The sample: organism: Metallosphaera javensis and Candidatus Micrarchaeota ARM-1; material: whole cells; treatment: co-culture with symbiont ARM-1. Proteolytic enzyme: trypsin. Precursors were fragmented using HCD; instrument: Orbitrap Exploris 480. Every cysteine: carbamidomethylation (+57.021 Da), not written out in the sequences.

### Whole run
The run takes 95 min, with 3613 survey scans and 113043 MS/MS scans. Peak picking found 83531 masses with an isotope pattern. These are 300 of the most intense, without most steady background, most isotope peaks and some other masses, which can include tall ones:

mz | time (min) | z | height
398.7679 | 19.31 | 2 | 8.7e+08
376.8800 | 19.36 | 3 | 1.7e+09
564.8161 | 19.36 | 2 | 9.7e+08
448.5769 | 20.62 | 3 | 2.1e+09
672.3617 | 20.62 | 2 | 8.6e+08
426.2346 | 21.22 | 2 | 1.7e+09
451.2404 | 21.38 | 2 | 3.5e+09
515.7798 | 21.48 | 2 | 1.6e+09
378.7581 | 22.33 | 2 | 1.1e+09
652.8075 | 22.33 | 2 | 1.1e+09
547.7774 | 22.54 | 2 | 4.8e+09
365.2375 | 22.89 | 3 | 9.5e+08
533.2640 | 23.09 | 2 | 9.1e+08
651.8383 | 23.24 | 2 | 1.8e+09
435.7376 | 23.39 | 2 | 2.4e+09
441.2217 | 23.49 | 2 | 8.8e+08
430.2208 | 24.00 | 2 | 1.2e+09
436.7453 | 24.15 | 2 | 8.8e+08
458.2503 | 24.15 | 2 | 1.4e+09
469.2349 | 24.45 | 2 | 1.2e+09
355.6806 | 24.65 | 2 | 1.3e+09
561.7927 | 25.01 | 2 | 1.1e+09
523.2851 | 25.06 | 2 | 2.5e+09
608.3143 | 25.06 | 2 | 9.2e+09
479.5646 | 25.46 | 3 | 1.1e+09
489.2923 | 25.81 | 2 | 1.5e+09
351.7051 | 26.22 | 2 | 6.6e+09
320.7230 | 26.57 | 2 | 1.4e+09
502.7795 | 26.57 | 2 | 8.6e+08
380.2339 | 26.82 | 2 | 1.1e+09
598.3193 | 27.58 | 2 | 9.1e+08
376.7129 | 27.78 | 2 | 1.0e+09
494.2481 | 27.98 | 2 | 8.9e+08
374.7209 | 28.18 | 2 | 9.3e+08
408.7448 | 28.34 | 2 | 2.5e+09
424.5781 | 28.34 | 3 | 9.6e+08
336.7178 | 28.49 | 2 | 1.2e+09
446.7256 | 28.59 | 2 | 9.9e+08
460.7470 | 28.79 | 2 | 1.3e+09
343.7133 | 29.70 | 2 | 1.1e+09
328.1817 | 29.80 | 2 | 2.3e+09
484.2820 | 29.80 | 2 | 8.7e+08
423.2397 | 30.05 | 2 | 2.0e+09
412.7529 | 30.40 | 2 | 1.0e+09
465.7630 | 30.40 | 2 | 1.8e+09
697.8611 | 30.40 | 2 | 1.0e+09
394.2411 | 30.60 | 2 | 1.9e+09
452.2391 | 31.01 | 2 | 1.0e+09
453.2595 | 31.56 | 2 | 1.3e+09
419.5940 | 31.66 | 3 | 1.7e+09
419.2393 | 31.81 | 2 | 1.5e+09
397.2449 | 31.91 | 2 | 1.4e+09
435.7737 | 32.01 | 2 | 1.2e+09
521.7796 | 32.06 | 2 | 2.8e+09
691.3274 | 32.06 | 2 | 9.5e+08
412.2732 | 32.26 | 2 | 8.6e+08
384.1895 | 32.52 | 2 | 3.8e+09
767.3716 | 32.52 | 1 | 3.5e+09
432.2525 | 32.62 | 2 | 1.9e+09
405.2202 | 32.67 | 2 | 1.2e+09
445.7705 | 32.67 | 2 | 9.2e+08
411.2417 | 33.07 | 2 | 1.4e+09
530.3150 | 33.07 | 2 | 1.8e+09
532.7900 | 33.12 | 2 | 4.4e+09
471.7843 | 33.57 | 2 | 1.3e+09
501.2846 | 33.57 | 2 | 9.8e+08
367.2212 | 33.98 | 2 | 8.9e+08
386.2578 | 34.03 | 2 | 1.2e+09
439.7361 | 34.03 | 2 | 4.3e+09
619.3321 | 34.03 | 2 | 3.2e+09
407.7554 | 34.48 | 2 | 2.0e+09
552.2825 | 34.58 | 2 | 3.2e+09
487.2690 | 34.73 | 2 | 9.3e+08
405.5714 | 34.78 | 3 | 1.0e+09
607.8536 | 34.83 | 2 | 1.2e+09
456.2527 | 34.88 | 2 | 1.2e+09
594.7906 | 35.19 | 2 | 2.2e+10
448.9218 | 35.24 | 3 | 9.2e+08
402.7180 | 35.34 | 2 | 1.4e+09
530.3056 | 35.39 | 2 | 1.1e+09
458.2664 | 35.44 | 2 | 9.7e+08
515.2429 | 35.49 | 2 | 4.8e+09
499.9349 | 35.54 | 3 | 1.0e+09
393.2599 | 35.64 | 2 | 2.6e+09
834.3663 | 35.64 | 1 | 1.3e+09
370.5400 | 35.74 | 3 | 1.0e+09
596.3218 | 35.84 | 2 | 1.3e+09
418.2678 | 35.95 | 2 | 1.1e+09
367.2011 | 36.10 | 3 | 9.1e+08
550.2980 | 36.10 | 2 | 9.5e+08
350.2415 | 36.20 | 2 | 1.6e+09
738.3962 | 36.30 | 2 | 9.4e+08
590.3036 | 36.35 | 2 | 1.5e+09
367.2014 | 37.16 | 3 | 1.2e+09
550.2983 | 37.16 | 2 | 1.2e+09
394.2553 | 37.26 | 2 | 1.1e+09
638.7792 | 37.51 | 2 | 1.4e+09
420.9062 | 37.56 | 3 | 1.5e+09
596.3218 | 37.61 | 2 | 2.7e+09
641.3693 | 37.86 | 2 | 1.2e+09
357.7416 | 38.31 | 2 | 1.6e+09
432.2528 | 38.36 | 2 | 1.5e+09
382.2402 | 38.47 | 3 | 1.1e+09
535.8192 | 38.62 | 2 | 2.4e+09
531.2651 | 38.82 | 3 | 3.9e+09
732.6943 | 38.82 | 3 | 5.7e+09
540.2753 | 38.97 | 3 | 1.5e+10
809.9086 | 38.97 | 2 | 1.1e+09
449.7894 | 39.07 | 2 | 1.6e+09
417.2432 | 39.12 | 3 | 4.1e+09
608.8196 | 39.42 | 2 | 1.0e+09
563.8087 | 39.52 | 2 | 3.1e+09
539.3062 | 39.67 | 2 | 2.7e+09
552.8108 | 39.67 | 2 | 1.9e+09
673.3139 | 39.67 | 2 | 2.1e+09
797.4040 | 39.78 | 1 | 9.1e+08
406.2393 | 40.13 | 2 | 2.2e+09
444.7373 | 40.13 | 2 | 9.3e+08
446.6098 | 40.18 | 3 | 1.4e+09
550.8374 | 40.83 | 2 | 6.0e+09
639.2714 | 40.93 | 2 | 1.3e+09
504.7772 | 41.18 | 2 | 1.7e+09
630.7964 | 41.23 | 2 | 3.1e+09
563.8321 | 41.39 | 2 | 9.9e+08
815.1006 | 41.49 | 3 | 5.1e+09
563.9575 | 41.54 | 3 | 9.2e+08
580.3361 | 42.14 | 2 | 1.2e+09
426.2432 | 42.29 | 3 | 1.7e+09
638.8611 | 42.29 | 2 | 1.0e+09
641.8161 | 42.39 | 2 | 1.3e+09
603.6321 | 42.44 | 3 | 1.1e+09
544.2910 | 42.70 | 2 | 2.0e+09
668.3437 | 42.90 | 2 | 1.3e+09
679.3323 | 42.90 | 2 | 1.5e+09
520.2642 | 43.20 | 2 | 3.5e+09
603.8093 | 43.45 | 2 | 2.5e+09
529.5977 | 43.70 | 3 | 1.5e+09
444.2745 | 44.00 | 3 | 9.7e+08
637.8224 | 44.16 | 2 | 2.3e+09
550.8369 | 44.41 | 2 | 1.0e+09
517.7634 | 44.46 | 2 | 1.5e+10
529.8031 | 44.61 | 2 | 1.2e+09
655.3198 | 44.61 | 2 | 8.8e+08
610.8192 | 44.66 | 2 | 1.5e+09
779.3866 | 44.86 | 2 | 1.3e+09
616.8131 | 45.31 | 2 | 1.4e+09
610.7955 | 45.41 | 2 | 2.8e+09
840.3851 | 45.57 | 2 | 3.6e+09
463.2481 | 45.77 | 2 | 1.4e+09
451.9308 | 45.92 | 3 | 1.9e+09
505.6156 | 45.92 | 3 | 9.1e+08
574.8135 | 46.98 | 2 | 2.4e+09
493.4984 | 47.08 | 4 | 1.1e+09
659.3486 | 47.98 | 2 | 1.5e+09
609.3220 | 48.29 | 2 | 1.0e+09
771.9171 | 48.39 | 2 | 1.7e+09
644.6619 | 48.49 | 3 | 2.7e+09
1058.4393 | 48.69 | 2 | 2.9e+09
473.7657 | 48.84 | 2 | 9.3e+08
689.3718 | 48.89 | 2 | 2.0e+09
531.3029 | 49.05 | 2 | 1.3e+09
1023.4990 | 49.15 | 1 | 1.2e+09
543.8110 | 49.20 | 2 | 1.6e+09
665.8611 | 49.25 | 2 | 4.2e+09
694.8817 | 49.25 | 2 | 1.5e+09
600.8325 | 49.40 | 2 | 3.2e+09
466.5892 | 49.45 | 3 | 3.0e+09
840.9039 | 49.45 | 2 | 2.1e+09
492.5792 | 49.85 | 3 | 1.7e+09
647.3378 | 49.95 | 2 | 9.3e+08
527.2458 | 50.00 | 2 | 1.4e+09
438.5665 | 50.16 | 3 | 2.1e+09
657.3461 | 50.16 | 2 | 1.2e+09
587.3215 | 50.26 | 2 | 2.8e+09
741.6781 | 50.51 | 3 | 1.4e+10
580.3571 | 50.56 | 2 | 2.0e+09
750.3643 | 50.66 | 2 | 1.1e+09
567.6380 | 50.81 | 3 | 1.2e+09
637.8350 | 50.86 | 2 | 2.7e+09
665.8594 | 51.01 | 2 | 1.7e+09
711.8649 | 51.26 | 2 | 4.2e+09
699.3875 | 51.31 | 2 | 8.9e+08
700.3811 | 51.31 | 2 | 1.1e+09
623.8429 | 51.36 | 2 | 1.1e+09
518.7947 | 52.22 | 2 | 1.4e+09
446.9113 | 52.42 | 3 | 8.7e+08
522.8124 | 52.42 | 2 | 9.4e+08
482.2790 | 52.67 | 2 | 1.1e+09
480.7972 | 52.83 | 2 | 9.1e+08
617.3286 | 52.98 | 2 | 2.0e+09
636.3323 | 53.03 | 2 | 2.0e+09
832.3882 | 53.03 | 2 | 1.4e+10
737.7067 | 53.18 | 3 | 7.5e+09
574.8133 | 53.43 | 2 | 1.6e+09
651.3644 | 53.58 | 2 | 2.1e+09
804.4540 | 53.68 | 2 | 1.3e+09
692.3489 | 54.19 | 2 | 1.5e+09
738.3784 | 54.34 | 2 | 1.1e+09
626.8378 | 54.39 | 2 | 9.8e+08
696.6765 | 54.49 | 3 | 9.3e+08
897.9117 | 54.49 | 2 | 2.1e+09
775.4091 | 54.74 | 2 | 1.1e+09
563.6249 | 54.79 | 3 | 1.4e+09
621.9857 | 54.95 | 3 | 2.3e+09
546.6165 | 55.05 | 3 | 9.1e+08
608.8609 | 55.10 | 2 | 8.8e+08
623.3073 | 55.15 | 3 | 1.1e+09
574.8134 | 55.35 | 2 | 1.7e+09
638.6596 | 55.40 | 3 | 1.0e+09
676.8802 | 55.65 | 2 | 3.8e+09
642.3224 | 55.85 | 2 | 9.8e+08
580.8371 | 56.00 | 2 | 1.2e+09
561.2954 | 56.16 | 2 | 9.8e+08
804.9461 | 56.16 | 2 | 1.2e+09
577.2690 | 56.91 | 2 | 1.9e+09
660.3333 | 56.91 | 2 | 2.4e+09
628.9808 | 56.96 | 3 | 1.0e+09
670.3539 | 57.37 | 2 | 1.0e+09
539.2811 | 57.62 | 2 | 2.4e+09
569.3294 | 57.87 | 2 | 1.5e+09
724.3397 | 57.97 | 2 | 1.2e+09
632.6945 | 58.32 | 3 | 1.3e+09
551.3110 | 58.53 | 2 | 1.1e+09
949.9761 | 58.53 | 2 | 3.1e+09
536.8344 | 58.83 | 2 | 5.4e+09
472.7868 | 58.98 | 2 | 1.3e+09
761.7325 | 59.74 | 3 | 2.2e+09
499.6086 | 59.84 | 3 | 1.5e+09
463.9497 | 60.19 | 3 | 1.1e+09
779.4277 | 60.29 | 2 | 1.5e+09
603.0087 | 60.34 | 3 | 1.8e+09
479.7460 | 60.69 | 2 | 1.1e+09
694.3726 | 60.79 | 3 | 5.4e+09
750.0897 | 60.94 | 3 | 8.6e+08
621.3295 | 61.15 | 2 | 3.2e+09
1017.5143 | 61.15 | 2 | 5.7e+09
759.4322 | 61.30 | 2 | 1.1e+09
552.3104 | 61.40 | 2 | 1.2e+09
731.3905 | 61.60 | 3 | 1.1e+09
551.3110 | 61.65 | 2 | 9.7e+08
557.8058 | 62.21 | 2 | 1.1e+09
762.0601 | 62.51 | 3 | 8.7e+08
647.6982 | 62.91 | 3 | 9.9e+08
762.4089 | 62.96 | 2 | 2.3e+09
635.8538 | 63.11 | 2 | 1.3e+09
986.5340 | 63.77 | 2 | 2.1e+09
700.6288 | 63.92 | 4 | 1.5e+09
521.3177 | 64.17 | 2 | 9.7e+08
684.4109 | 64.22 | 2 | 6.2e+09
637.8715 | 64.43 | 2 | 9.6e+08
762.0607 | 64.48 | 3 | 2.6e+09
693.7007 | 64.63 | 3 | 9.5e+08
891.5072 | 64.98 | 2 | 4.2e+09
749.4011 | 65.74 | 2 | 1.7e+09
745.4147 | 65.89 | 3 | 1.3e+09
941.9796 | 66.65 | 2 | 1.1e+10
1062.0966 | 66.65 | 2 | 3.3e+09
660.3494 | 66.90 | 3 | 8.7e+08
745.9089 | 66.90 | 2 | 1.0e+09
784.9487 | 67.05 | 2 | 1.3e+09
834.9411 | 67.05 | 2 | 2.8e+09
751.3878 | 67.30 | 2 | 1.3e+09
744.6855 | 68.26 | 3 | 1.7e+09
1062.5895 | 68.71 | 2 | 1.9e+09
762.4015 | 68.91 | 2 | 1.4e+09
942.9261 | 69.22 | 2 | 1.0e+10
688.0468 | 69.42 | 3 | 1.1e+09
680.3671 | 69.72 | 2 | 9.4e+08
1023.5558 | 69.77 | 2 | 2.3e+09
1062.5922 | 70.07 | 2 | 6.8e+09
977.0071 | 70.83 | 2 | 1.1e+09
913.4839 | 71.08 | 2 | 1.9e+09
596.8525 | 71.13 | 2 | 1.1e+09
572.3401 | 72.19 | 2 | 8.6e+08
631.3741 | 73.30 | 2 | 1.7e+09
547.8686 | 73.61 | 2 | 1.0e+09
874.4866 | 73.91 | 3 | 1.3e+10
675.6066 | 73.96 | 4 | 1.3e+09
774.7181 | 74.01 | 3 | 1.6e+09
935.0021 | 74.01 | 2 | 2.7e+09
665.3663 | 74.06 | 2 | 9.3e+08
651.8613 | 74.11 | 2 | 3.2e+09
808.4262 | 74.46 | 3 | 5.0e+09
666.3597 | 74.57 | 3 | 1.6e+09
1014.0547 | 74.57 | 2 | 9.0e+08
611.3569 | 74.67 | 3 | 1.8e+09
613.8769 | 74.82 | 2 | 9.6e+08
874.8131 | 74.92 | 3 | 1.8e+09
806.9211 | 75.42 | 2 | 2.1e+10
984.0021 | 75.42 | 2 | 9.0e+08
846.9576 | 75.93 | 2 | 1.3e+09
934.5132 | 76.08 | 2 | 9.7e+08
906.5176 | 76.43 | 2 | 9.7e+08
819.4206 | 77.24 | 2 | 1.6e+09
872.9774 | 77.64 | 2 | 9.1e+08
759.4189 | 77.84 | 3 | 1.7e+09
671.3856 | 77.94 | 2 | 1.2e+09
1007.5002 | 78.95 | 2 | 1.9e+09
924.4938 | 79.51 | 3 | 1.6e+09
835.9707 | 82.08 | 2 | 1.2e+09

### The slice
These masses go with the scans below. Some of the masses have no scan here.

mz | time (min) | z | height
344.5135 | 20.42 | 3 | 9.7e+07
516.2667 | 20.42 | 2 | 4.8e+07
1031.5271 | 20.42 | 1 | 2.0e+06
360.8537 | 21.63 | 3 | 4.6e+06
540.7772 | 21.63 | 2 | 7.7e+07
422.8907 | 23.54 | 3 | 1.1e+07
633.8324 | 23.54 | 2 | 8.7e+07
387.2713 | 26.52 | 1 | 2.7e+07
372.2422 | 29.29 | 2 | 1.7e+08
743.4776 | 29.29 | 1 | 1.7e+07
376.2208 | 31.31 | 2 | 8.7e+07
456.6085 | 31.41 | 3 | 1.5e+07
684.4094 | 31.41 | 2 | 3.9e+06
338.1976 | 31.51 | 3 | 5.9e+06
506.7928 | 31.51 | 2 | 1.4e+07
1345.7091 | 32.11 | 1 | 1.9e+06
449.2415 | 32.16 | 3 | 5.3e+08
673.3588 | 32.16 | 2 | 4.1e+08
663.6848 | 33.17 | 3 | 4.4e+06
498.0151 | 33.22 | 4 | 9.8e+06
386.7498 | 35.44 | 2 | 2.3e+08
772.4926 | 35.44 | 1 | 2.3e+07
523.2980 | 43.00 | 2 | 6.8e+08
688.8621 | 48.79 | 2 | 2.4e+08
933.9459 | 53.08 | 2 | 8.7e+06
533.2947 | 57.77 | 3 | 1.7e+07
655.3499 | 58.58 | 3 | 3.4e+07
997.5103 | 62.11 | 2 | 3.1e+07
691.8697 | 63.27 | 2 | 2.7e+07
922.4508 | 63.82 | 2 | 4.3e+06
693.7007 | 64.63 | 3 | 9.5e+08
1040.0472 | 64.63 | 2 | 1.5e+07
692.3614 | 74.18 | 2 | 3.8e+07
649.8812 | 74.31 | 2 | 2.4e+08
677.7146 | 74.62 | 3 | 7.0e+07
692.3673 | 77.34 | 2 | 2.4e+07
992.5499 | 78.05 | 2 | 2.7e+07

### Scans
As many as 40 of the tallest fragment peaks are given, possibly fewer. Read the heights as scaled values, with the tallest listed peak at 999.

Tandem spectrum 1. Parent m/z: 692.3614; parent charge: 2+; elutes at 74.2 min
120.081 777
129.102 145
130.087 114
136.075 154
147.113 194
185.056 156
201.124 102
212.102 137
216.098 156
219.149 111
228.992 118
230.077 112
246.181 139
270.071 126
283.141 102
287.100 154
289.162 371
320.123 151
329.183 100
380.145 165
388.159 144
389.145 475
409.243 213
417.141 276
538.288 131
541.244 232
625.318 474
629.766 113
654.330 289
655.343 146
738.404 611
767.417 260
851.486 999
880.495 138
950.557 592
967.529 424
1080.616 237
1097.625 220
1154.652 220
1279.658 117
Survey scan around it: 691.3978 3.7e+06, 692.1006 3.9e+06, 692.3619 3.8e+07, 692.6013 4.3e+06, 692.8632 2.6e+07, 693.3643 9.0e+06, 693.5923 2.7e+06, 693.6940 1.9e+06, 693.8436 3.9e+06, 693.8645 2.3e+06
Annotation: 147.113 y1 +K; 246.181 y2 +V; 409.243 y3 +Y; 538.288 y4 +E; 625.318 y5 +S; 738.404 y6 +L; 851.486 y7 +L; 950.557 y8 +V; 1097.625 y9 +F; 1154.652 y10 +G; 230.077 b2 +NN(deam); 287.100 b3 +G; 129.102 y1-H2O; 130.087 y1-NH3; 270.071 b3-NH3; 417.141 b4-NH3; 201.124 internal LS; 320.123 internal N(deam)GF; 380.145 internal SEY; 120.081 imm F; 136.075 imm Y
Matches:
#1 NN(deam)GFVLLSEYVK (98%)

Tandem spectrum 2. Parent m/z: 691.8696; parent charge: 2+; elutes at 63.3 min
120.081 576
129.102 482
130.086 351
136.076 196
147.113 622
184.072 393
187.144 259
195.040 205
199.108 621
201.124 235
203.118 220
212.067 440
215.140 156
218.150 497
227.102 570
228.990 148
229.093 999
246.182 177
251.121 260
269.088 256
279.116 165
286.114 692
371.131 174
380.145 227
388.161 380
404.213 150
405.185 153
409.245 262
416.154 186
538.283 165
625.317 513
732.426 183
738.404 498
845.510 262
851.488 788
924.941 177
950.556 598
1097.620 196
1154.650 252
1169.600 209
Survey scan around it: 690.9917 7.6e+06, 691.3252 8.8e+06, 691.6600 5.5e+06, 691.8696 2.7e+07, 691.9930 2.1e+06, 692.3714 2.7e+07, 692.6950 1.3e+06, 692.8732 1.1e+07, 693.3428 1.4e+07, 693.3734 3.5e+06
Relative to scan 1, this peptide measures about 0.98 Da lighter. Shared peaks include that scan's y3, y4, y5, y6, y7, y8, y9 and y10. Moved by the same mass: scan 1's b2 to 229.093, b3 to 286.114.
Annotation: 147.113 y1 +K; 246.182 y2 +V; 409.245 y3 +Y; 538.283 y4 +E; 625.317 y5 +S; 738.404 y6 +L; 851.488 y7 +L; 950.556 y8 +V; 1097.620 y9 +F; 1154.650 y10 +G; 229.093 b2 +NN; 286.114 b3 +G; 129.102 y1-H2O; 130.086 y1-NH3; 212.067 b2-NH3; 269.088 b3-NH3; 416.154 b4-NH3; 201.124 internal LS; 380.145 internal SEY; 120.081 imm F; 136.076 imm Y
Matches:
#1 NNGFVLLSEYVK (99%)

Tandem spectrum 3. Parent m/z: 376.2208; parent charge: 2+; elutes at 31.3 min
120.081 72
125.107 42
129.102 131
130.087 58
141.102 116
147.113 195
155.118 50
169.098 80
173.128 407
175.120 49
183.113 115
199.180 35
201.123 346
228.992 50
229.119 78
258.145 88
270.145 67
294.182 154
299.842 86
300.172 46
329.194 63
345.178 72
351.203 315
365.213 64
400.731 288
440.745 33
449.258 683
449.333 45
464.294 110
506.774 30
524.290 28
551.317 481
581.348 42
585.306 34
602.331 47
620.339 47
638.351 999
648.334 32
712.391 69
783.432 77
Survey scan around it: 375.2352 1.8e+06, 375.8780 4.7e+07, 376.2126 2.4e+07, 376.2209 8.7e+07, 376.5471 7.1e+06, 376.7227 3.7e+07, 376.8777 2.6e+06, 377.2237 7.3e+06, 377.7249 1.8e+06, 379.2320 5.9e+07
Annotation: 147.113 y1 +K; 294.182 y2 +F; 351.203 y3 +G; 551.317 y5 +SL; 638.351 y6 +S; 201.123 b2 +LS; 129.102 y1-H2O; 130.087 y1-NH3; 620.339 y6-H2O; 183.113 b2-H2O; 270.145 b3-H2O; 173.128 a2; 258.145 internal SLG; 345.178 internal SSLG; 120.081 imm F
Matches:
#1 LSSLGFK (95%)

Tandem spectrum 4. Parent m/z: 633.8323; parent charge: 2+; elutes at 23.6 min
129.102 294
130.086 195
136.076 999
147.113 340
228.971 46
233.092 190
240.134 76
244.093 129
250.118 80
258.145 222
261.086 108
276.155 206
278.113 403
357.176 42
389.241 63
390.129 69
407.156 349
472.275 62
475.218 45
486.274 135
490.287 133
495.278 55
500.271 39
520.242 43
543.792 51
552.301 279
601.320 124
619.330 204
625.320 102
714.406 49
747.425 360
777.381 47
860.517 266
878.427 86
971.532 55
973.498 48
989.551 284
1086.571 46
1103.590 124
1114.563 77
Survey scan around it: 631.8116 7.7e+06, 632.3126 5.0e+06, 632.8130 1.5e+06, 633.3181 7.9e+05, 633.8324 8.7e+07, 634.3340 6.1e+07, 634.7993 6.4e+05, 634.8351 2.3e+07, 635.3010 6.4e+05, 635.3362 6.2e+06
Annotation: 147.113 y1 +K; 276.155 y2 +E; 389.241 y3 +I; 490.287 y4 +T; 619.330 y5 +E; 747.425 y6 +K; 860.517 y7 +I; 989.551 y8 +E; 495.278 y8^2; 1103.590 y9 +N; 552.301 y9^2; 278.113 b2 +YN; 407.156 b3 +E; 520.242 b4 +I; 777.381 b6 +KE; 878.427 b7 +T; 129.102 y1-H2O; 130.086 y1-NH3; 258.145 y2-H2O; 472.275 y4-H2O; 601.320 y5-H2O; 971.532 y8-H2O; 486.274 y8-H2O^2; 1086.571 y9-NH3; 543.792 y9-NH3^2; 261.086 b2-NH3; 390.129 b3-NH3; 973.498 b8-H2O; 250.118 a2; 625.320 precursor-NH3^2; 244.093 internal NE; 357.176 internal NEI; 500.271 internal EIKE; 136.076 imm Y
Matches:
#1 YNEIKETIEK (99%)

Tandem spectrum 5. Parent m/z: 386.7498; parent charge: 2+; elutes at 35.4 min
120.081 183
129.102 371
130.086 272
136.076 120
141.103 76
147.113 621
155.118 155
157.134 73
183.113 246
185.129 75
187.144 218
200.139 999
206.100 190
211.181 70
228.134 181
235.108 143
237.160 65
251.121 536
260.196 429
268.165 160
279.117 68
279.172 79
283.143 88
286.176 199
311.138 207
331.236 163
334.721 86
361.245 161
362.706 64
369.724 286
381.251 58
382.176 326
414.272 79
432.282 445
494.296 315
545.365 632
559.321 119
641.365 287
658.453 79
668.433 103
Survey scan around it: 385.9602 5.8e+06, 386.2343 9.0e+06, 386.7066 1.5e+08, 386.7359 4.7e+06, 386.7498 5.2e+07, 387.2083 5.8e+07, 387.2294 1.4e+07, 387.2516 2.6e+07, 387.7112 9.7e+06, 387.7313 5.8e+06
Annotation: 147.113 y1 +K; 260.196 y2 +I; 361.245 y3 +T; 432.282 y4 +A; 545.365 y5 +L; 658.453 y6 +L; 228.134 b2 +NL; 129.102 y1-H2O; 130.086 y1-NH3; 414.272 y4-H2O; 200.139 a2; 157.134 internal LA-CO; 185.129 internal LA; 268.165 internal LAT-H2O; 286.176 internal LAT
Matches:
#1 NLLATIK (98%)

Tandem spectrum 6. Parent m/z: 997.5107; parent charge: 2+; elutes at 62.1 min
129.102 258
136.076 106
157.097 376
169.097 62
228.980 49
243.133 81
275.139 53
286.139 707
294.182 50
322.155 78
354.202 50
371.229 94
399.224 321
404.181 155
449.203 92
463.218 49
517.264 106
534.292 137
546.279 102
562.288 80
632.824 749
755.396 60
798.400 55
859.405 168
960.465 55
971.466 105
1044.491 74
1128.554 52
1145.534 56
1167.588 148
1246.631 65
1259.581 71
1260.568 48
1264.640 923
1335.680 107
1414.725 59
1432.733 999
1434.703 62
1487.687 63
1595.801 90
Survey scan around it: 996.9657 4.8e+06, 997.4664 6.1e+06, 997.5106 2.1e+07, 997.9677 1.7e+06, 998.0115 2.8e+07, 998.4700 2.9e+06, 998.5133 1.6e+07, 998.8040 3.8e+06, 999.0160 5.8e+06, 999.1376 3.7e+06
Annotation: 755.396 y7; 971.466 y9 +SE; 1167.588 y11 +PV; 1264.640 y12 +P; 632.824 y12^2; 1335.680 y13 +A; 1432.733 y14 +P; 1595.801 y15 +Y; 798.400 y15^2; 157.097 b2 +GV; 286.139 b3 +E; 399.224 b4 +L; 562.288 b5 +Y; 1246.631 y12-H2O; 1414.725 y14-H2O; 129.102 a2; 371.229 a4; 534.292 a5; 169.097 internal PA; 243.133 internal EL; 294.182 internal PPV; 136.076 imm Y
Matches:
#1 GVELYPAPPVSEYSSLTGK (99%)
Probable co-eluting peptide: WYGVDLNTGQPTDNWAR/2 at m/z 996.96, with 546.279 y4; 859.405 y7; 1044.491 y9; 1145.534 y10; 1259.581 y11; 1487.687 y13

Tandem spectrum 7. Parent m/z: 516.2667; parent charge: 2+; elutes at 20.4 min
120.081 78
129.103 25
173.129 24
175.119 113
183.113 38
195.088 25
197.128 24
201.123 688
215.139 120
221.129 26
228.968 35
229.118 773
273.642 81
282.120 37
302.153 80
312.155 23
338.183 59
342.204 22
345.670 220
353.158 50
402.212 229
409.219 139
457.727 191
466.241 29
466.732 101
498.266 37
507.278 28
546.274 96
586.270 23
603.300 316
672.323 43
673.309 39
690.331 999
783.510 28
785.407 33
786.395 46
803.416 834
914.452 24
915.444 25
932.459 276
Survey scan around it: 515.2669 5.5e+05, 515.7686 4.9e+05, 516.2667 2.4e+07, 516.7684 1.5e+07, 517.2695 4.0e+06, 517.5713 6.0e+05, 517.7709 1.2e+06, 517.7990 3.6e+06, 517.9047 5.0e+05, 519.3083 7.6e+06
Annotation: 175.119 y1 +R; 338.183 y2 +Y; 409.219 y3 +A; 546.274 y4 +H; 273.642 y4^2; 603.300 y5 +G; 302.153 y5^2; 690.331 y6 +S; 345.670 y6^2; 803.416 y7 +I; 402.212 y7^2; 932.459 y8 +E; 466.732 y8^2; 229.118 b2 +VE; 342.204 b3 +I; 586.270 y5-NH3; 672.323 y6-H2O; 673.309 y6-NH3; 785.407 y7-H2O; 786.395 y7-NH3; 914.452 y8-H2O; 457.727 y8-H2O^2; 201.123 a2; 195.088 internal GH; 282.120 internal SGH; 353.158 internal SGHA
Matches:
#1 VEISGHAYR (99%)

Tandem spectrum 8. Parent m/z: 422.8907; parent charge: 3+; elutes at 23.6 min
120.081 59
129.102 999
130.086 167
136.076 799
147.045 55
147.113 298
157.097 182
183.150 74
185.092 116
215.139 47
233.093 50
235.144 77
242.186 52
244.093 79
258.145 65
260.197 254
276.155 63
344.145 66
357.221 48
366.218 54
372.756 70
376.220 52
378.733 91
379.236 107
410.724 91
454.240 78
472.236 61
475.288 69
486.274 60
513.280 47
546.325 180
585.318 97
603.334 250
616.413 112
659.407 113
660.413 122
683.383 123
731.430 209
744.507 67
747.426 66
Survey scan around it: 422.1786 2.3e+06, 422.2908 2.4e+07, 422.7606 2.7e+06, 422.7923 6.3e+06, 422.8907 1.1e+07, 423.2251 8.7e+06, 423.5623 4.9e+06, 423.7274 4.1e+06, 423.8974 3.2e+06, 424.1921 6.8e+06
The same neutral mass as scan 4, in a different charge state and at about the same time. Recurring here: that scan's y1, y2 and y6.
Annotation: 147.113 y1 +K; 276.155 y2 +E; 747.426 y6; 129.102 y1-H2O; 130.086 y1-NH3; 258.145 y2-H2O; 486.274 y8-H2O^2; 136.076 imm Y
Matches:
#1 YNEIKETIEK (90%)
Probable co-eluting peptide: SPLAVASAK/2 at m/z 422.25, with 185.092 b2; 376.220 y4; 475.288 y5; 546.325 y6; 659.407 y7

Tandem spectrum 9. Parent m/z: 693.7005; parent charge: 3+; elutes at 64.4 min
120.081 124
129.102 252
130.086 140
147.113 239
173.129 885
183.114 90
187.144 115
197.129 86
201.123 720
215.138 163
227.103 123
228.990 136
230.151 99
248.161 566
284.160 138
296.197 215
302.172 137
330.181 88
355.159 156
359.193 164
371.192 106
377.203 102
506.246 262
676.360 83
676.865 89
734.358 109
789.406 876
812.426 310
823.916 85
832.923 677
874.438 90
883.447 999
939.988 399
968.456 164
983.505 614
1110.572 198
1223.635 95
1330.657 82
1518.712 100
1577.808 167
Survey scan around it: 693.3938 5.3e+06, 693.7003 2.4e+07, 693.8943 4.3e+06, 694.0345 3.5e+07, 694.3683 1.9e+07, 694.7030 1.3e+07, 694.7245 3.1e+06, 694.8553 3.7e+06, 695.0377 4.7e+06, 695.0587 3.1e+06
Annotation: 147.113 y1 +K; 248.161 y2 +T; 377.203 y3 +E; 506.246 y4 +E; 734.358 y6 +LD; 968.456 y8 +SF; 1110.572 y9 +K(me); 676.360 y11^2 +QI; 1577.808 y13 +PE; 789.406 y13^2; 832.923 y14^2 +S; 883.447 y15^2 +T; 939.988 y16^2 +I; 983.505 y17^2 +S; 201.123 b2 +IS; 129.102 y1-H2O; 130.086 y1-NH3; 230.151 y2-H2O; 359.193 y3-H2O; 823.916 y14-H2O^2; 874.438 y15-H2O^2; 183.114 b2-H2O; 296.197 b3-H2O; 173.129 a2; 187.144 internal IT-CO; 197.129 internal IT-H2O; 215.138 internal IT; 227.103 internal PE; 284.160 internal SIT-H2O; 302.172 internal SIT; 355.159 internal PEQ; 371.192 internal EQI; 120.081 imm F; 676.865 y11^2 M+1
Matches:
#1 ISITSPEQIK(me)SFLDEETK (90%)

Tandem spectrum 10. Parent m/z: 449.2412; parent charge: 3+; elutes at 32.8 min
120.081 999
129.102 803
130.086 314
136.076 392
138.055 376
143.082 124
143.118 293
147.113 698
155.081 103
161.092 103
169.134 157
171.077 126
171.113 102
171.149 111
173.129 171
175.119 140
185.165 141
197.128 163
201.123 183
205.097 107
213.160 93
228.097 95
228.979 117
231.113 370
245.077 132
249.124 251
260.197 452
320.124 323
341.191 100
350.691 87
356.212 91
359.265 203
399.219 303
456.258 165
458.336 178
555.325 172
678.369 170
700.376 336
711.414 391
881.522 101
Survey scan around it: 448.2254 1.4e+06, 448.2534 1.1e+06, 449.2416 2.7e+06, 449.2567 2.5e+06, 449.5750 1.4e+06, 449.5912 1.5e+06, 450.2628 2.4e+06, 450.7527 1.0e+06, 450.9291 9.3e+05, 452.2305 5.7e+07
Annotation: 147.113 y1 +K; 456.258 y4 +HTA; 555.325 y5 +V; 711.414 y7 +GV; 356.212 y7^2; 881.522 y9 +GL; 129.102 y1-H2O; 130.086 y1-NH3; 201.123 y2-NH3; 249.124 a2; 120.081 imm F
Matches:
#1 EFSTGLGVVHTAK (90%)

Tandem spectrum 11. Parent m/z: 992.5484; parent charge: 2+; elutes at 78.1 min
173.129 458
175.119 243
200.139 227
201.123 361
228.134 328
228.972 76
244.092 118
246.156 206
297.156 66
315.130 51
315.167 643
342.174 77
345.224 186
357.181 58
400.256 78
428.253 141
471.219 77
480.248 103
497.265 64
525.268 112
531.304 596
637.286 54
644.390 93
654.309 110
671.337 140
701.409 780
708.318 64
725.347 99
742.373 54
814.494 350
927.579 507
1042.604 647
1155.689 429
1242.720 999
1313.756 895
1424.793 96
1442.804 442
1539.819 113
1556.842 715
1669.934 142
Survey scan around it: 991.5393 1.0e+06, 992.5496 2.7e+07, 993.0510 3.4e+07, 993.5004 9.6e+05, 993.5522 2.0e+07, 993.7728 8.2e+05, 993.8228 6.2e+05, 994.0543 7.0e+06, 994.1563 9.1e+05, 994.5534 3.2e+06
Annotation: 175.119 y1 +R; 246.156 y2 +A; 345.224 y3 +V; 531.304 y4 +W; 644.390 y5 +I; 701.409 y6 +G; 814.494 y7 +L; 927.579 y8 +L; 1042.604 y9 +D; 1155.689 y10 +L; 1242.720 y11 +S; 1313.756 y12 +A; 1442.804 y13 +E; 1556.842 y14 +N; 1669.934 y15 +L; 201.123 b2 +SL; 315.167 b3 +N; 428.253 b4 +L; 671.337 b6 +NE; 742.373 b7 +A; 1424.793 y13-H2O; 1539.819 y14-NH3; 297.156 b3-H2O; 525.268 b5-NH3; 654.309 b6-NH3; 725.347 b7-NH3; 173.129 a2; 400.256 a4; 200.139 internal LN-CO; 228.134 internal LN; 244.092 internal NE; 315.130 internal NEA; 471.219 internal NLNE
Matches:
#1 SLNLNEASLDLLGIWVAR (99%)

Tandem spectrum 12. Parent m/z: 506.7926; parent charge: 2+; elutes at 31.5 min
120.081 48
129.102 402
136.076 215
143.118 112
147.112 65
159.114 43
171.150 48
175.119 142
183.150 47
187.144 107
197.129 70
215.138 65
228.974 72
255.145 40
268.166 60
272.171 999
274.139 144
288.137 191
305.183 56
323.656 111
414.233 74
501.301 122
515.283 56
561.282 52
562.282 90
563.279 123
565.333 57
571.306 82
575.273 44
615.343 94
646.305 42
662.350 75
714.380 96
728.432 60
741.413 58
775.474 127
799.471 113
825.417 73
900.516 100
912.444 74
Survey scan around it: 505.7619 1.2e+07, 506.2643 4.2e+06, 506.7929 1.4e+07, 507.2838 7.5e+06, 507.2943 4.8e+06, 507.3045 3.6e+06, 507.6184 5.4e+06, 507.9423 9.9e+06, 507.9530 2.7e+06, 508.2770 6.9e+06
Annotation: 175.119 y1 +R; 272.171 y2 +P; 714.380 y6; 414.233 b4; 741.413 b7 +LVD; 255.145 y2-NH3; 305.183 b6-NH3^2; 143.118 a2
Matches:
#1 GIKDLVDPR (99%)

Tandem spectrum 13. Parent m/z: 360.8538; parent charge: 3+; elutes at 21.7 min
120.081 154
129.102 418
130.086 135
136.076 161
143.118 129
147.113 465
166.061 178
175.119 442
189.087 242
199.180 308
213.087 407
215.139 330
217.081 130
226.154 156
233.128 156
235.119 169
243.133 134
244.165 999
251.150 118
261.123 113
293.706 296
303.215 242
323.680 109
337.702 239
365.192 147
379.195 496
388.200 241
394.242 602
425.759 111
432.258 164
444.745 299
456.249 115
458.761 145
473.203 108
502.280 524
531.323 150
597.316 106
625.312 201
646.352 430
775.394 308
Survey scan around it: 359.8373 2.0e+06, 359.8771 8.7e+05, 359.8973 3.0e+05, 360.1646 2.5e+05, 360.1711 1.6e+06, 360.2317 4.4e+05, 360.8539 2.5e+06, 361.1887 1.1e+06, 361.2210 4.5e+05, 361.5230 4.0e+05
Annotation: 147.113 y1 +K; 244.165 y2 +P; 456.249 y4 +PD; 365.192 b4; 625.312 b6 +PY; 129.102 y1-H2O; 130.086 y1-NH3; 226.154 y2-H2O; 597.316 a6; 473.203 internal PYPD; 136.076 imm Y
Matches:
#1 GGIHPYPDPK (90%)

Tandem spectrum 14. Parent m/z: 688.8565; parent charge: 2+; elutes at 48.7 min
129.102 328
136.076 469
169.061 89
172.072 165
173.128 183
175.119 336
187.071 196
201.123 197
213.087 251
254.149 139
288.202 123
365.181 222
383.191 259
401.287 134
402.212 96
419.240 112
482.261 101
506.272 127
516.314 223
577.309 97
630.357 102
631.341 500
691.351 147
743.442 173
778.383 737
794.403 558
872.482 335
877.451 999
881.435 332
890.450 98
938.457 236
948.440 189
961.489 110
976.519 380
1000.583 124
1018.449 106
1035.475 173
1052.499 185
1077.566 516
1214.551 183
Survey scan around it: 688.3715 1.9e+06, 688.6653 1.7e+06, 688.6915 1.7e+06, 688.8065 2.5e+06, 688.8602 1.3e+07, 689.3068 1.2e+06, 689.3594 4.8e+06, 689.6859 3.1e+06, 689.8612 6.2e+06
Annotation: 175.119 y1 +R; 419.240 y3 +PF; 506.272 y4 +S; 577.309 y5 +A; 691.351 y6 +N; 778.383 y7 +S; 877.451 y8 +V; 976.519 y9 +V; 1077.566 y10 +T; 187.071 b2 +EG; 402.212 y3-NH3; 169.061 b2-H2O; 383.191 b4-H2O; 482.261 b5-H2O; 173.128 internal TV-CO; 201.123 internal TV
Matches:
#1 EGITVVSNASPFR (90%)

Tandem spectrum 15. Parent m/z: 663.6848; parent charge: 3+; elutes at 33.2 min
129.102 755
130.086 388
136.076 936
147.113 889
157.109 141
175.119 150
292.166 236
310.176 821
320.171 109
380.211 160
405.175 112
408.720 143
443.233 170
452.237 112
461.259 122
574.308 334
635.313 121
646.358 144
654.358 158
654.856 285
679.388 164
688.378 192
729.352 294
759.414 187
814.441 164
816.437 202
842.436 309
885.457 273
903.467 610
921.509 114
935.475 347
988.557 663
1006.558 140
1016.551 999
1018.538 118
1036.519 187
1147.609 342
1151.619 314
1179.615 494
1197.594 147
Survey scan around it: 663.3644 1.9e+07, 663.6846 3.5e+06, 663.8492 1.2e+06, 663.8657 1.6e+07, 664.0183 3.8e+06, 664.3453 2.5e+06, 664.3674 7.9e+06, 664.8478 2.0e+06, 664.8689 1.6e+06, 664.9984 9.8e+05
Annotation: none
Matches: no reliable match

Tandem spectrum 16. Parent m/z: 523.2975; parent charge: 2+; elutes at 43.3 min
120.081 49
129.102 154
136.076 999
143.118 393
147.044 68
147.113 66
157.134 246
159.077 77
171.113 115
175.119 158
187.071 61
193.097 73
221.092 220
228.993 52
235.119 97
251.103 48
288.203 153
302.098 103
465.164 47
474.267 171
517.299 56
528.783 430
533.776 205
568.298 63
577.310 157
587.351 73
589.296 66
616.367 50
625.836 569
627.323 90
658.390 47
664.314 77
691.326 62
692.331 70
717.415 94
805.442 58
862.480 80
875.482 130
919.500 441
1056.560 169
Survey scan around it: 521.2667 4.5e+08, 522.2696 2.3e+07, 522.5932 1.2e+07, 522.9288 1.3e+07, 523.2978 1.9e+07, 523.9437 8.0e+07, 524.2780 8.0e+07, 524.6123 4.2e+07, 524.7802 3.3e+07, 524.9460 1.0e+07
Annotation: none
Matches: unidentified

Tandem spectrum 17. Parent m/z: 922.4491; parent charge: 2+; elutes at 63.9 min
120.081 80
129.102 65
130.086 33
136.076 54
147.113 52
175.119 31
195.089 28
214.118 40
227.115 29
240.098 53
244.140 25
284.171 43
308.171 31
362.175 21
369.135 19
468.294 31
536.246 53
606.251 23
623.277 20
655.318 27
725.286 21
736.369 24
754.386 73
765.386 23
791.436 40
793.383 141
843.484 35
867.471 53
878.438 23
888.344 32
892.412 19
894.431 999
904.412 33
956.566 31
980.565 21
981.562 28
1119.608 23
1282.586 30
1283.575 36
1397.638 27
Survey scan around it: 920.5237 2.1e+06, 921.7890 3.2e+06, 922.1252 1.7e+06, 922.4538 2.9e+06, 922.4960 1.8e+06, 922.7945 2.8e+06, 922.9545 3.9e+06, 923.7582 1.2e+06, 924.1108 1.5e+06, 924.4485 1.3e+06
Annotation: none
Matches: no peptide assigned
Several fragments fit a peptide of similar m/z: HGIPSYVILLTDGNPTDDTNVETYK/3 at m/z 921.45, with 147.113 y1; 195.089 b2; 308.171 b3; 655.318 b6; 754.386 b7; 867.471 b8; 1282.586 y11

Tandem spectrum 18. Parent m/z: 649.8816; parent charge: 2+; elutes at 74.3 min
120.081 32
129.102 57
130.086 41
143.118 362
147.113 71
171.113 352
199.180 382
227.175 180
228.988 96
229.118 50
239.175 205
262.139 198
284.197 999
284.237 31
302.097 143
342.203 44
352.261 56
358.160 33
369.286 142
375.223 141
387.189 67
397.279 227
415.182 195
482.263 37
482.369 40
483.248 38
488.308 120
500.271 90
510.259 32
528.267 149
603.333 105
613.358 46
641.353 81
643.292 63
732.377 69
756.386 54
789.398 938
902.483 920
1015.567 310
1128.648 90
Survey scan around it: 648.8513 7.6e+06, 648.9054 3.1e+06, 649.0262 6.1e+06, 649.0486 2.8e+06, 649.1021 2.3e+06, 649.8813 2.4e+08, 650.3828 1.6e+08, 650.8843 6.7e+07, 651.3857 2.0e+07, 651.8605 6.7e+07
Annotation: 147.113 y1 +K; 262.139 y2 +D; 375.223 y3 +L; 488.308 y4 +L; 603.333 y5 +D; 732.377 y6 +E; 789.398 y7 +G; 902.483 y8 +L; 1015.567 y9 +I; 1128.648 y10 +L; 171.113 b2 +GL; 284.197 b3 +L; 397.279 b4 +I; 129.102 y1-H2O; 130.086 y1-NH3; 143.118 a2; 369.286 a4; 199.180 internal LL-CO; 227.175 internal LL; 229.118 internal DL; 302.097 internal GED; 342.203 internal DLL; 358.160 internal EDL; 415.182 internal LGED
Matches:
#1 GLLILGEDLLDK (99%)

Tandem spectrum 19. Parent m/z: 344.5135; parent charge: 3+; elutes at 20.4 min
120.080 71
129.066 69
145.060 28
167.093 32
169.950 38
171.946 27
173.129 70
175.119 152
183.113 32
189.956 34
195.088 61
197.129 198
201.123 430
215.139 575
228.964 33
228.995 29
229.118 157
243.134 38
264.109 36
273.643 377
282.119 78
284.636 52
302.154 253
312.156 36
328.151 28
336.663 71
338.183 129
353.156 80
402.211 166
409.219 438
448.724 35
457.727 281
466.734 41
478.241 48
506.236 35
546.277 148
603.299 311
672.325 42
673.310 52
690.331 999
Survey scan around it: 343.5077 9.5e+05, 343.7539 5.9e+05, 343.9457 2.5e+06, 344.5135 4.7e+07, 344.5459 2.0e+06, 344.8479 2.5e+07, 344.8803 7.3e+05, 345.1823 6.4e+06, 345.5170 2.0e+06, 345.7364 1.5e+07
Same neutral mass as scan 7, in a different charge state and at about the same time. Shared peaks include scan 7's y3, y4, y4^2, y5, y5^2, y6, y7^2 and y8^2.
Annotation: 175.119 y1 +R; 338.183 y2 +Y; 409.219 y3 +A; 546.277 y4 +H; 273.643 y4^2; 603.299 y5 +G; 302.154 y5^2; 690.331 y6 +S; 402.211 y7^2 +I; 466.734 y8^2 +E; 229.118 b2 +VE; 672.325 y6-H2O; 673.310 y6-NH3; 336.663 y6-H2O^2; 457.727 y8-H2O^2; 201.123 a2; 145.060 internal SG; 167.093 internal GH-CO; 195.088 internal GH; 215.139 internal EI-CO; 243.134 internal EI; 264.109 internal SGH-H2O; 282.119 internal SGH; 353.156 internal SGHA
Matches:
#1 VEISGHAYR (99%)

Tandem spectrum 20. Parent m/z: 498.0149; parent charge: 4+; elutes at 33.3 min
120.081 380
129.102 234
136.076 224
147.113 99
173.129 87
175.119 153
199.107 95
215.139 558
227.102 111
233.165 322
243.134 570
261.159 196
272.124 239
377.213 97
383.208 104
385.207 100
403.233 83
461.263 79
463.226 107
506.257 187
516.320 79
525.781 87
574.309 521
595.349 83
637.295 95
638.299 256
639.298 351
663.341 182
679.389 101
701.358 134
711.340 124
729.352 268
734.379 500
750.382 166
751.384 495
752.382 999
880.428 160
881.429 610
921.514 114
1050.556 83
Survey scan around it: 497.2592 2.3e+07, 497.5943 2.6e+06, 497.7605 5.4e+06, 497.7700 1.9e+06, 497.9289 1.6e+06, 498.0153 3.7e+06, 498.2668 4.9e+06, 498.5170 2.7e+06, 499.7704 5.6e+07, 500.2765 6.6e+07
Annotation: none
Matches: unidentified

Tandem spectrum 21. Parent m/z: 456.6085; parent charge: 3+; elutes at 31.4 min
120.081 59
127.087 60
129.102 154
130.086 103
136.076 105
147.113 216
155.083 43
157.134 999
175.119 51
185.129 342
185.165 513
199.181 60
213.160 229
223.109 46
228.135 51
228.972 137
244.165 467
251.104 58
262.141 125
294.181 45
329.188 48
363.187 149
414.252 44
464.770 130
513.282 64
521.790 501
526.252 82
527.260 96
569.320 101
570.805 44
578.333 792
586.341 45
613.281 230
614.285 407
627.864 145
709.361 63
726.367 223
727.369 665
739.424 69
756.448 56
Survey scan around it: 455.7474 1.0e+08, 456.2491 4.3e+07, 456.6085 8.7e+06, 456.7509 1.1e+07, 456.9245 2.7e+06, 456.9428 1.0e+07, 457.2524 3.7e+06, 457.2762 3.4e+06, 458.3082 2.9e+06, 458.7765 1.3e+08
Annotation: 175.119 y1 +R; 586.341 y5; 756.448 y7 +GI; 464.770 y9^2 +TA; 521.790 y10^2 +N; 578.333 y11^2 +I; 627.864 y12^2 +V; 213.160 b2 +IV; 569.320 y5-NH3; 739.424 y7-NH3; 513.282 y10-NH3^2; 185.165 a2; 228.135 internal GIG
Matches:
#1 IVINTAGIGTRPR (99%)

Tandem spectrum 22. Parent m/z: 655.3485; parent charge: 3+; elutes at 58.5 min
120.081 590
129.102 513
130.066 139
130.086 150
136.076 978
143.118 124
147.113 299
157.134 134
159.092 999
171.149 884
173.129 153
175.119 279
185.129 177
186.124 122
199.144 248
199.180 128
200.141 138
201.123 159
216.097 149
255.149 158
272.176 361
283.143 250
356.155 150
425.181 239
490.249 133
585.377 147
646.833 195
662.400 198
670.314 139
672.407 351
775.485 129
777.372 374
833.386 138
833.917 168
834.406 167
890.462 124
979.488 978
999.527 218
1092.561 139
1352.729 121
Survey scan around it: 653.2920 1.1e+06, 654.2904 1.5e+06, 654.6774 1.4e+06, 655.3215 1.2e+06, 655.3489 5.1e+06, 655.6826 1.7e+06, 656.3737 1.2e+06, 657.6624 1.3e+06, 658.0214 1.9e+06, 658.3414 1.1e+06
Annotation: 147.113 y1 +K; 979.488 y7; 490.249 y7^2; 199.144 b2 +VV; 129.102 y1-H2O; 130.086 y1-NH3; 171.149 a2; 157.134 internal AI-CO; 185.129 internal AI; 216.097 internal NT; 833.386 internal PWKEEY; 136.076 imm Y; 159.092 imm W
Matches:
#1 VVWLNTSAIPWKEEYK picked at isotope +1 (80%)

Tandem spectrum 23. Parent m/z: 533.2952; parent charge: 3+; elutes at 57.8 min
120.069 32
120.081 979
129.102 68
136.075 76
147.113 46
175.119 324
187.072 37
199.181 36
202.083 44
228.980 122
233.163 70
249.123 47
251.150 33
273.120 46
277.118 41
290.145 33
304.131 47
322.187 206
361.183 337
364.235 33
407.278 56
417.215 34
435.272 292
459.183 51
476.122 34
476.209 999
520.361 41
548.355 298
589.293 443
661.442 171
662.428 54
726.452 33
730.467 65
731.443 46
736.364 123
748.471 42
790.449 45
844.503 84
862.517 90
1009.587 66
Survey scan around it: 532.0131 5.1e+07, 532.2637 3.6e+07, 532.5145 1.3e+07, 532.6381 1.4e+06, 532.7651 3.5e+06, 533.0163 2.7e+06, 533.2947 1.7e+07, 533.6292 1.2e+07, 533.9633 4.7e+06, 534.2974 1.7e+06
Annotation: 175.119 y1 +R; 290.145 y2 +D; 361.183 y3 +A; 476.209 y4 +D; 589.293 y5 +I; 736.364 y6 +F; 322.187 b3 +LAH; 435.272 b4 +L; 548.355 b5 +I; 661.442 b6 +I; 748.471 b7 +S; 862.517 b8 +N; 1009.587 b9 +F; 273.120 y2-NH3; 459.183 y4-NH3; 730.467 b7-H2O; 844.503 b8-H2O; 407.278 a4; 520.361 a5; 187.072 internal DA; 202.083 internal SN; 251.150 internal HL; 364.235 internal HLI; 120.081 imm F
Matches:
#1 LAHLIISNFIDADR (99%)

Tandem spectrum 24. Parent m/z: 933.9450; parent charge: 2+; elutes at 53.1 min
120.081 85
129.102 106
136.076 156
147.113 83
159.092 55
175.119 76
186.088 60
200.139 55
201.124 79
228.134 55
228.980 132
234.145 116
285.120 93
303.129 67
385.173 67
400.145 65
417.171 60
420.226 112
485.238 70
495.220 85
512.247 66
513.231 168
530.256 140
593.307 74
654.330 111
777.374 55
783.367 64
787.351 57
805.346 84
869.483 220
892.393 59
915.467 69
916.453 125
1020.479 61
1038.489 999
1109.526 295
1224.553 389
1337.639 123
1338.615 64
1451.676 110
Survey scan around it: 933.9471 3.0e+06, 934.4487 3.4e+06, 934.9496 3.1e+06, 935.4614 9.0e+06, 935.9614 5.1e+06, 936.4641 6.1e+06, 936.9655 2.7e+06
Annotation: 147.113 y1 +K; 234.145 y2 +S; 420.226 y3 +W; 654.330 y5 +SF; 783.367 y6 +E; 1038.489 y9 +PGT; 1109.526 y10 +A; 1224.553 y11 +S(fo); 1337.639 y12 +L; 1451.676 y13 +N; 201.124 b2 +IS; 530.256 b6; 129.102 y1-H2O; 1020.479 y9-H2O; 512.247 b6-H2O; 513.231 b6-NH3; 186.088 internal AN; 200.139 internal NL-CO; 228.134 internal NL; 303.129 internal SGSA; 385.173 internal PGTE; 120.081 imm F; 159.092 imm W
Matches:
#1 ISGSANLS(fo)APGTESFWSK (90%)

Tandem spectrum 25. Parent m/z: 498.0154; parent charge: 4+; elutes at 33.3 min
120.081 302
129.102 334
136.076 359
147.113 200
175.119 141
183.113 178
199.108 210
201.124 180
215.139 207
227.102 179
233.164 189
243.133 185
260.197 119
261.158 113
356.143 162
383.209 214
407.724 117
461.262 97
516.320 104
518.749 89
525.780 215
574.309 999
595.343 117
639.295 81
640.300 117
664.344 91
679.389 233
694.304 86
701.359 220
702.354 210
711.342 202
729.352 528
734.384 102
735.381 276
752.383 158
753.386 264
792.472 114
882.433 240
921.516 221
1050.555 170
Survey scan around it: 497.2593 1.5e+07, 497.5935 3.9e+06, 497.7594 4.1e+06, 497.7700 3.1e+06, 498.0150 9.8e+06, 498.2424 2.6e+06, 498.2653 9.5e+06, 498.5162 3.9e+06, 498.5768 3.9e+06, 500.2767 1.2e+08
Annotation: none
Matches: no peptide assigned

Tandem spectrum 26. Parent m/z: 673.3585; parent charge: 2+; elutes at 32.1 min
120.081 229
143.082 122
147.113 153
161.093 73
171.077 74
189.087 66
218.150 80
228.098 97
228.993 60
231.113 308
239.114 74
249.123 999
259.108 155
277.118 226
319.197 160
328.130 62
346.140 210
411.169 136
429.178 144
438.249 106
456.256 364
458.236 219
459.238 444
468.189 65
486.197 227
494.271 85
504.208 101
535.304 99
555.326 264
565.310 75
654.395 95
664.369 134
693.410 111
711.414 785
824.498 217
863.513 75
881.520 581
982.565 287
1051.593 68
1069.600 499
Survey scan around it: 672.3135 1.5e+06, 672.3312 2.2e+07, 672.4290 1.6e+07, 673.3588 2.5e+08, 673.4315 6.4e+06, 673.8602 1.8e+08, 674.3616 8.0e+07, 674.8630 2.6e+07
The same neutral mass as scan 10, at another charge. Shared peaks include that scan's y1, y4, y5, y7 and y9.
Annotation: 147.113 y1 +K; 218.150 y2 +A; 319.197 y3 +T; 456.256 y4 +H; 555.326 y5 +V; 654.395 y6 +V; 711.414 y7 +G; 824.498 y8 +L; 881.520 y9 +G; 982.565 y10 +T; 1069.600 y11 +S; 535.304 y11^2; 277.118 b2 +EF; 438.249 y4-H2O; 693.410 y7-H2O; 863.513 y9-H2O; 1051.593 y11-H2O; 259.108 b2-H2O; 346.140 b3-H2O; 504.208 b5-H2O; 249.123 a2; 161.093 internal ST-CO; 171.077 internal ST-H2O; 189.087 internal ST; 239.114 internal HT; 120.081 imm F
Matches:
#1 EFSTGLGVVHTAK (99%)

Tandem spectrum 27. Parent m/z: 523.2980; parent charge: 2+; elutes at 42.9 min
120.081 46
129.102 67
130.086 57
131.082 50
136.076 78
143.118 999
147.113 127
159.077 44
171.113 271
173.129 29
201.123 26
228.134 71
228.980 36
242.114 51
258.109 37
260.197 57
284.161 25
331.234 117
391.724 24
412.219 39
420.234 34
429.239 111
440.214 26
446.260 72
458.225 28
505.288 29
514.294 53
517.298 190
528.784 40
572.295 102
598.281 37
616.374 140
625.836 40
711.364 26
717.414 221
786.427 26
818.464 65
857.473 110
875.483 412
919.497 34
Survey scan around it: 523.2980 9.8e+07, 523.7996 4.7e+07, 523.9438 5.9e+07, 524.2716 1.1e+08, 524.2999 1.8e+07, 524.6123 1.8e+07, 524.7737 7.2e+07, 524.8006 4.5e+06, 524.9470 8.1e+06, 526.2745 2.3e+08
Annotation: none
Matches: not identified

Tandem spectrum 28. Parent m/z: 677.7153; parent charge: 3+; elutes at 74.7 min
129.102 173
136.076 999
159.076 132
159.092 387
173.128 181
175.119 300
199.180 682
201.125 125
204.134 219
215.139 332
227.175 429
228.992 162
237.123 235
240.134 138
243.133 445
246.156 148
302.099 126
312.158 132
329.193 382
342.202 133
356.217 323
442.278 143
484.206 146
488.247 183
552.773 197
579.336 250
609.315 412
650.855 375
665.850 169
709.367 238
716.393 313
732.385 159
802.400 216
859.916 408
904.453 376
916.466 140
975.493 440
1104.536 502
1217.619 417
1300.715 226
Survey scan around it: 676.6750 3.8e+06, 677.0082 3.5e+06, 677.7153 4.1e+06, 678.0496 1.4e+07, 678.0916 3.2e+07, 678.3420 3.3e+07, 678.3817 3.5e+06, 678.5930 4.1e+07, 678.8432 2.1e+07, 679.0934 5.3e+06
Annotation: 204.134 y2 +GK; 1300.715 y12; 650.855 y12^2; 732.385 y13^2 +Y; 227.175 b2 +LL; 356.217 b3 +E; 129.102 y1-H2O; 199.180 a2; 312.158 internal PVD; 342.202 internal EIV; 136.076 imm Y
Matches:
#1 LLEIVYPVDGFHVFVVGK (90%)

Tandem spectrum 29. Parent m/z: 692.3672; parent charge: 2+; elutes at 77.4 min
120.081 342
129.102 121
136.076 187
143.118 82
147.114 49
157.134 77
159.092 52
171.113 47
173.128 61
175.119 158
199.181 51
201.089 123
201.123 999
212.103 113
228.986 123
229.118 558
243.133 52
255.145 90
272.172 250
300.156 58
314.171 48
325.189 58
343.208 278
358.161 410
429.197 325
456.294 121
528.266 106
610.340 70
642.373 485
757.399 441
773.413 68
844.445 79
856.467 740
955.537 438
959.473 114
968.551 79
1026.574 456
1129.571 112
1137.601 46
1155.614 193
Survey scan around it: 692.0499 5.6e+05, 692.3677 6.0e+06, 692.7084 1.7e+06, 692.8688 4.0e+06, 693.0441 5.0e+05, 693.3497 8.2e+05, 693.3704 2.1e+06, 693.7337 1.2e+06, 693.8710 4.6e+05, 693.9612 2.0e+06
Annotation: 175.119 y1 +R; 272.172 y2 +P; 343.208 y3 +A; 456.294 y4 +L; 642.373 y5 +W; 757.399 y6 +D; 856.467 y7 +V; 955.537 y8 +V; 1026.574 y9 +A; 1155.614 y10 +E; 229.118 b2 +DL; 358.161 b3 +E; 429.197 b4 +A; 528.266 b5 +V; 255.145 y2-NH3; 1137.601 y10-H2O; 201.123 a2; 143.118 internal AV-CO; 171.113 internal AV; 201.089 internal EA; 243.133 internal LE; 300.156 internal EAV; 314.171 internal LEA; 159.092 imm W
Matches:
#1 DLEAVVDWLAPR (99%)

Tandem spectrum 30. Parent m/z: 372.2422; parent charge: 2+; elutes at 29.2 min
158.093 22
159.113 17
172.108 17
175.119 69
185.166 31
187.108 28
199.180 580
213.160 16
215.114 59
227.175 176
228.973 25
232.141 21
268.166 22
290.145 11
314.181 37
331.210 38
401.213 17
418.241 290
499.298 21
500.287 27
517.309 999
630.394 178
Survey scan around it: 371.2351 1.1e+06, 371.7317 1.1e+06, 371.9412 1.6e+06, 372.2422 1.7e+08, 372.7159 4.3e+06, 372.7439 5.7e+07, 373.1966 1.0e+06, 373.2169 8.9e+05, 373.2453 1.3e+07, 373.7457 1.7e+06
Annotation: 175.119 y1 +R; 232.141 y2 +G; 331.210 y3 +V; 418.241 y4 +S; 517.309 y5 +V; 630.394 y6 +I; 227.175 b2 +II; 158.093 y1-NH3; 215.114 y2-NH3; 314.181 y3-NH3; 401.213 y4-NH3; 499.298 y5-H2O; 500.287 y5-NH3; 199.180 a2; 159.113 internal VS-CO; 185.166 internal IV-CO; 187.108 internal VS; 213.160 internal IV
Matches:
#1 IIVSVGR (99%)

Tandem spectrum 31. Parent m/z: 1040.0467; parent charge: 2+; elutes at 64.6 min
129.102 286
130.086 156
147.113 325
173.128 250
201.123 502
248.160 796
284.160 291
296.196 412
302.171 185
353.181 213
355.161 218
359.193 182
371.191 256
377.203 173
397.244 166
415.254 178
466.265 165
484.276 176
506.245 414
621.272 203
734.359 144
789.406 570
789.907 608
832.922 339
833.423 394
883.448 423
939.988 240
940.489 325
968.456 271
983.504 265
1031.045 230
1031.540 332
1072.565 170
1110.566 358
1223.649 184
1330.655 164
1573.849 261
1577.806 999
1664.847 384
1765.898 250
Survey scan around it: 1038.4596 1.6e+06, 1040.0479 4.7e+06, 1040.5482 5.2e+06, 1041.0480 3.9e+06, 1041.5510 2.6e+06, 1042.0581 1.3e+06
Same neutral mass as scan 9, at another charge and at about the same time. Shared peaks include that scan's y8, y9, y13, y13^2, y14^2, y15^2, y16^2 and y17^2.
Annotation: 147.113 y1 +K; 248.160 y2 +T; 377.203 y3 +E; 506.245 y4 +E; 621.272 y5 +D; 734.359 y6 +L; 968.456 y8 +SF; 1110.566 y9 +K(me); 1223.649 y10 +I; 1577.806 y13 +PEQ; 789.406 y13^2; 1664.847 y14 +S; 832.922 y14^2; 1765.898 y15 +T; 883.448 y15^2; 939.988 y16^2 +I; 983.504 y17^2 +S; 201.123 b2 +IS; 415.254 b4 +IT; 1573.849 b14; 129.102 y1-H2O; 130.086 y1-NH3; 359.193 y3-H2O; 296.196 b3-H2O; 397.244 b4-H2O; 484.276 b5-H2O; 173.128 a2; 1031.045 precursor-H2O^2; 1031.540 precursor-NH3^2; 284.160 internal SIT-H2O; 302.171 internal SIT; 353.181 internal EQI-H2O; 355.161 internal PEQ; 371.191 internal EQI; 789.907 y13^2 M+1; 833.423 y14^2 M+1; 940.489 y16^2 M+1
Matches:
#1 ISITSPEQIK(me)SFLDEETK (90%)

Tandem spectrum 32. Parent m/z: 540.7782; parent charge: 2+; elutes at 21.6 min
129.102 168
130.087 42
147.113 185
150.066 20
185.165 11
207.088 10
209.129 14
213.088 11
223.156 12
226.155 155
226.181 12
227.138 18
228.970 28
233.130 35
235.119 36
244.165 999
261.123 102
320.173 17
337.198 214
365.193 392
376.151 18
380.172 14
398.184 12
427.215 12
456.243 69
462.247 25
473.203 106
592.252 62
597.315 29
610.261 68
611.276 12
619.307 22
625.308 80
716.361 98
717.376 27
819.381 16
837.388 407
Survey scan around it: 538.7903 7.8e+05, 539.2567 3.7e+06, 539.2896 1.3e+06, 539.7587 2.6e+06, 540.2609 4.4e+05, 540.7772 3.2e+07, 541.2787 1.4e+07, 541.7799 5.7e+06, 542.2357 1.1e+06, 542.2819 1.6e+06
The same neutral mass as scan 13, at another charge and at about the same time. The peaks in common include that scan's b4, b6, y1, y2 and y4.
Annotation: 147.113 y1 +K; 244.165 y2 +P; 456.243 y4 +PD; 619.307 y5 +Y; 716.361 y6 +P; 427.215 y7^2 +H; 365.193 b4; 462.247 b5 +P; 625.308 b6 +Y; 837.388 b8 +PD; 129.102 y1-H2O; 130.087 y1-NH3; 226.155 y2-H2O; 227.138 y2-NH3; 819.381 b8-H2O; 337.198 a4; 597.315 a6; 213.088 internal PD; 233.130 internal PY-CO; 235.119 internal HP; 261.123 internal PY; 376.151 internal YPD; 398.184 internal HPY; 473.203 internal PYPD
Matches:
#1 GGIHPYPDPK (99%)

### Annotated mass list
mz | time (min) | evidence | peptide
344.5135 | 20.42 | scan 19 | VEISGHAYR
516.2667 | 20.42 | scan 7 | VEISGHAYR
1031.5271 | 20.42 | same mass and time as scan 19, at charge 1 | VEISGHAYR
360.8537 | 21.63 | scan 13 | GGIHPYPDPK
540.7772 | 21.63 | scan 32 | GGIHPYPDPK
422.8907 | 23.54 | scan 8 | YNEIKETIEK
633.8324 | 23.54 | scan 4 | YNEIKETIEK
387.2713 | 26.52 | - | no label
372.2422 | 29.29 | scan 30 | IIVSVGR
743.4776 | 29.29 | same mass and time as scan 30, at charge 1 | IIVSVGR
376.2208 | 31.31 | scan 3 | LSSLGFK
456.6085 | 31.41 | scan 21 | IVINTAGIGTRPR
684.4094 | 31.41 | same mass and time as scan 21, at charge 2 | IVINTAGIGTRPR
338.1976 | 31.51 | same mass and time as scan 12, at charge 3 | GIKDLVDPR
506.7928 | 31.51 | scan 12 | GIKDLVDPR
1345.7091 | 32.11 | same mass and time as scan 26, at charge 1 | EFSTGLGVVHTAK
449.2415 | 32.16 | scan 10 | EFSTGLGVVHTAK
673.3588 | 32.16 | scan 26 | EFSTGLGVVHTAK
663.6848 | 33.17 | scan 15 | no label
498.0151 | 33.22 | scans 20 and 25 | no label
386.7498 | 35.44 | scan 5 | NLLATIK
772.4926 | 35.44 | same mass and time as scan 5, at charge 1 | NLLATIK
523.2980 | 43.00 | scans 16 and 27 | no label
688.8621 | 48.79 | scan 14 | EGITVVSNASPFR
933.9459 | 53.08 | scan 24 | ISGSANLS(fo)APGTESFWSK
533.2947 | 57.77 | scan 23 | LAHLIISNFIDADR
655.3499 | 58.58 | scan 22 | VVWLNTSAIPWKEEYK picked at isotope +1 (uncertain)
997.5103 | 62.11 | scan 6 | GVELYPAPPVSEYSSLTGK
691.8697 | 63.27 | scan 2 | NNGFVLLSEYVK
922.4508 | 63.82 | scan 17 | no label
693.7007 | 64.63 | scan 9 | ISITSPEQIK(me)SFLDEETK
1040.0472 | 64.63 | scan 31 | ISITSPEQIK(me)SFLDEETK
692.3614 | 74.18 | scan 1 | NN(deam)GFVLLSEYVK
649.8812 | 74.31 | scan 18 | GLLILGEDLLDK
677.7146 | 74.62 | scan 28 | LLEIVYPVDGFHVFVVGK
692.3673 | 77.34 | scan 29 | DLEAVVDWLAPR
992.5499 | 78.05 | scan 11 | SLNLNEASLDLLGIWVAR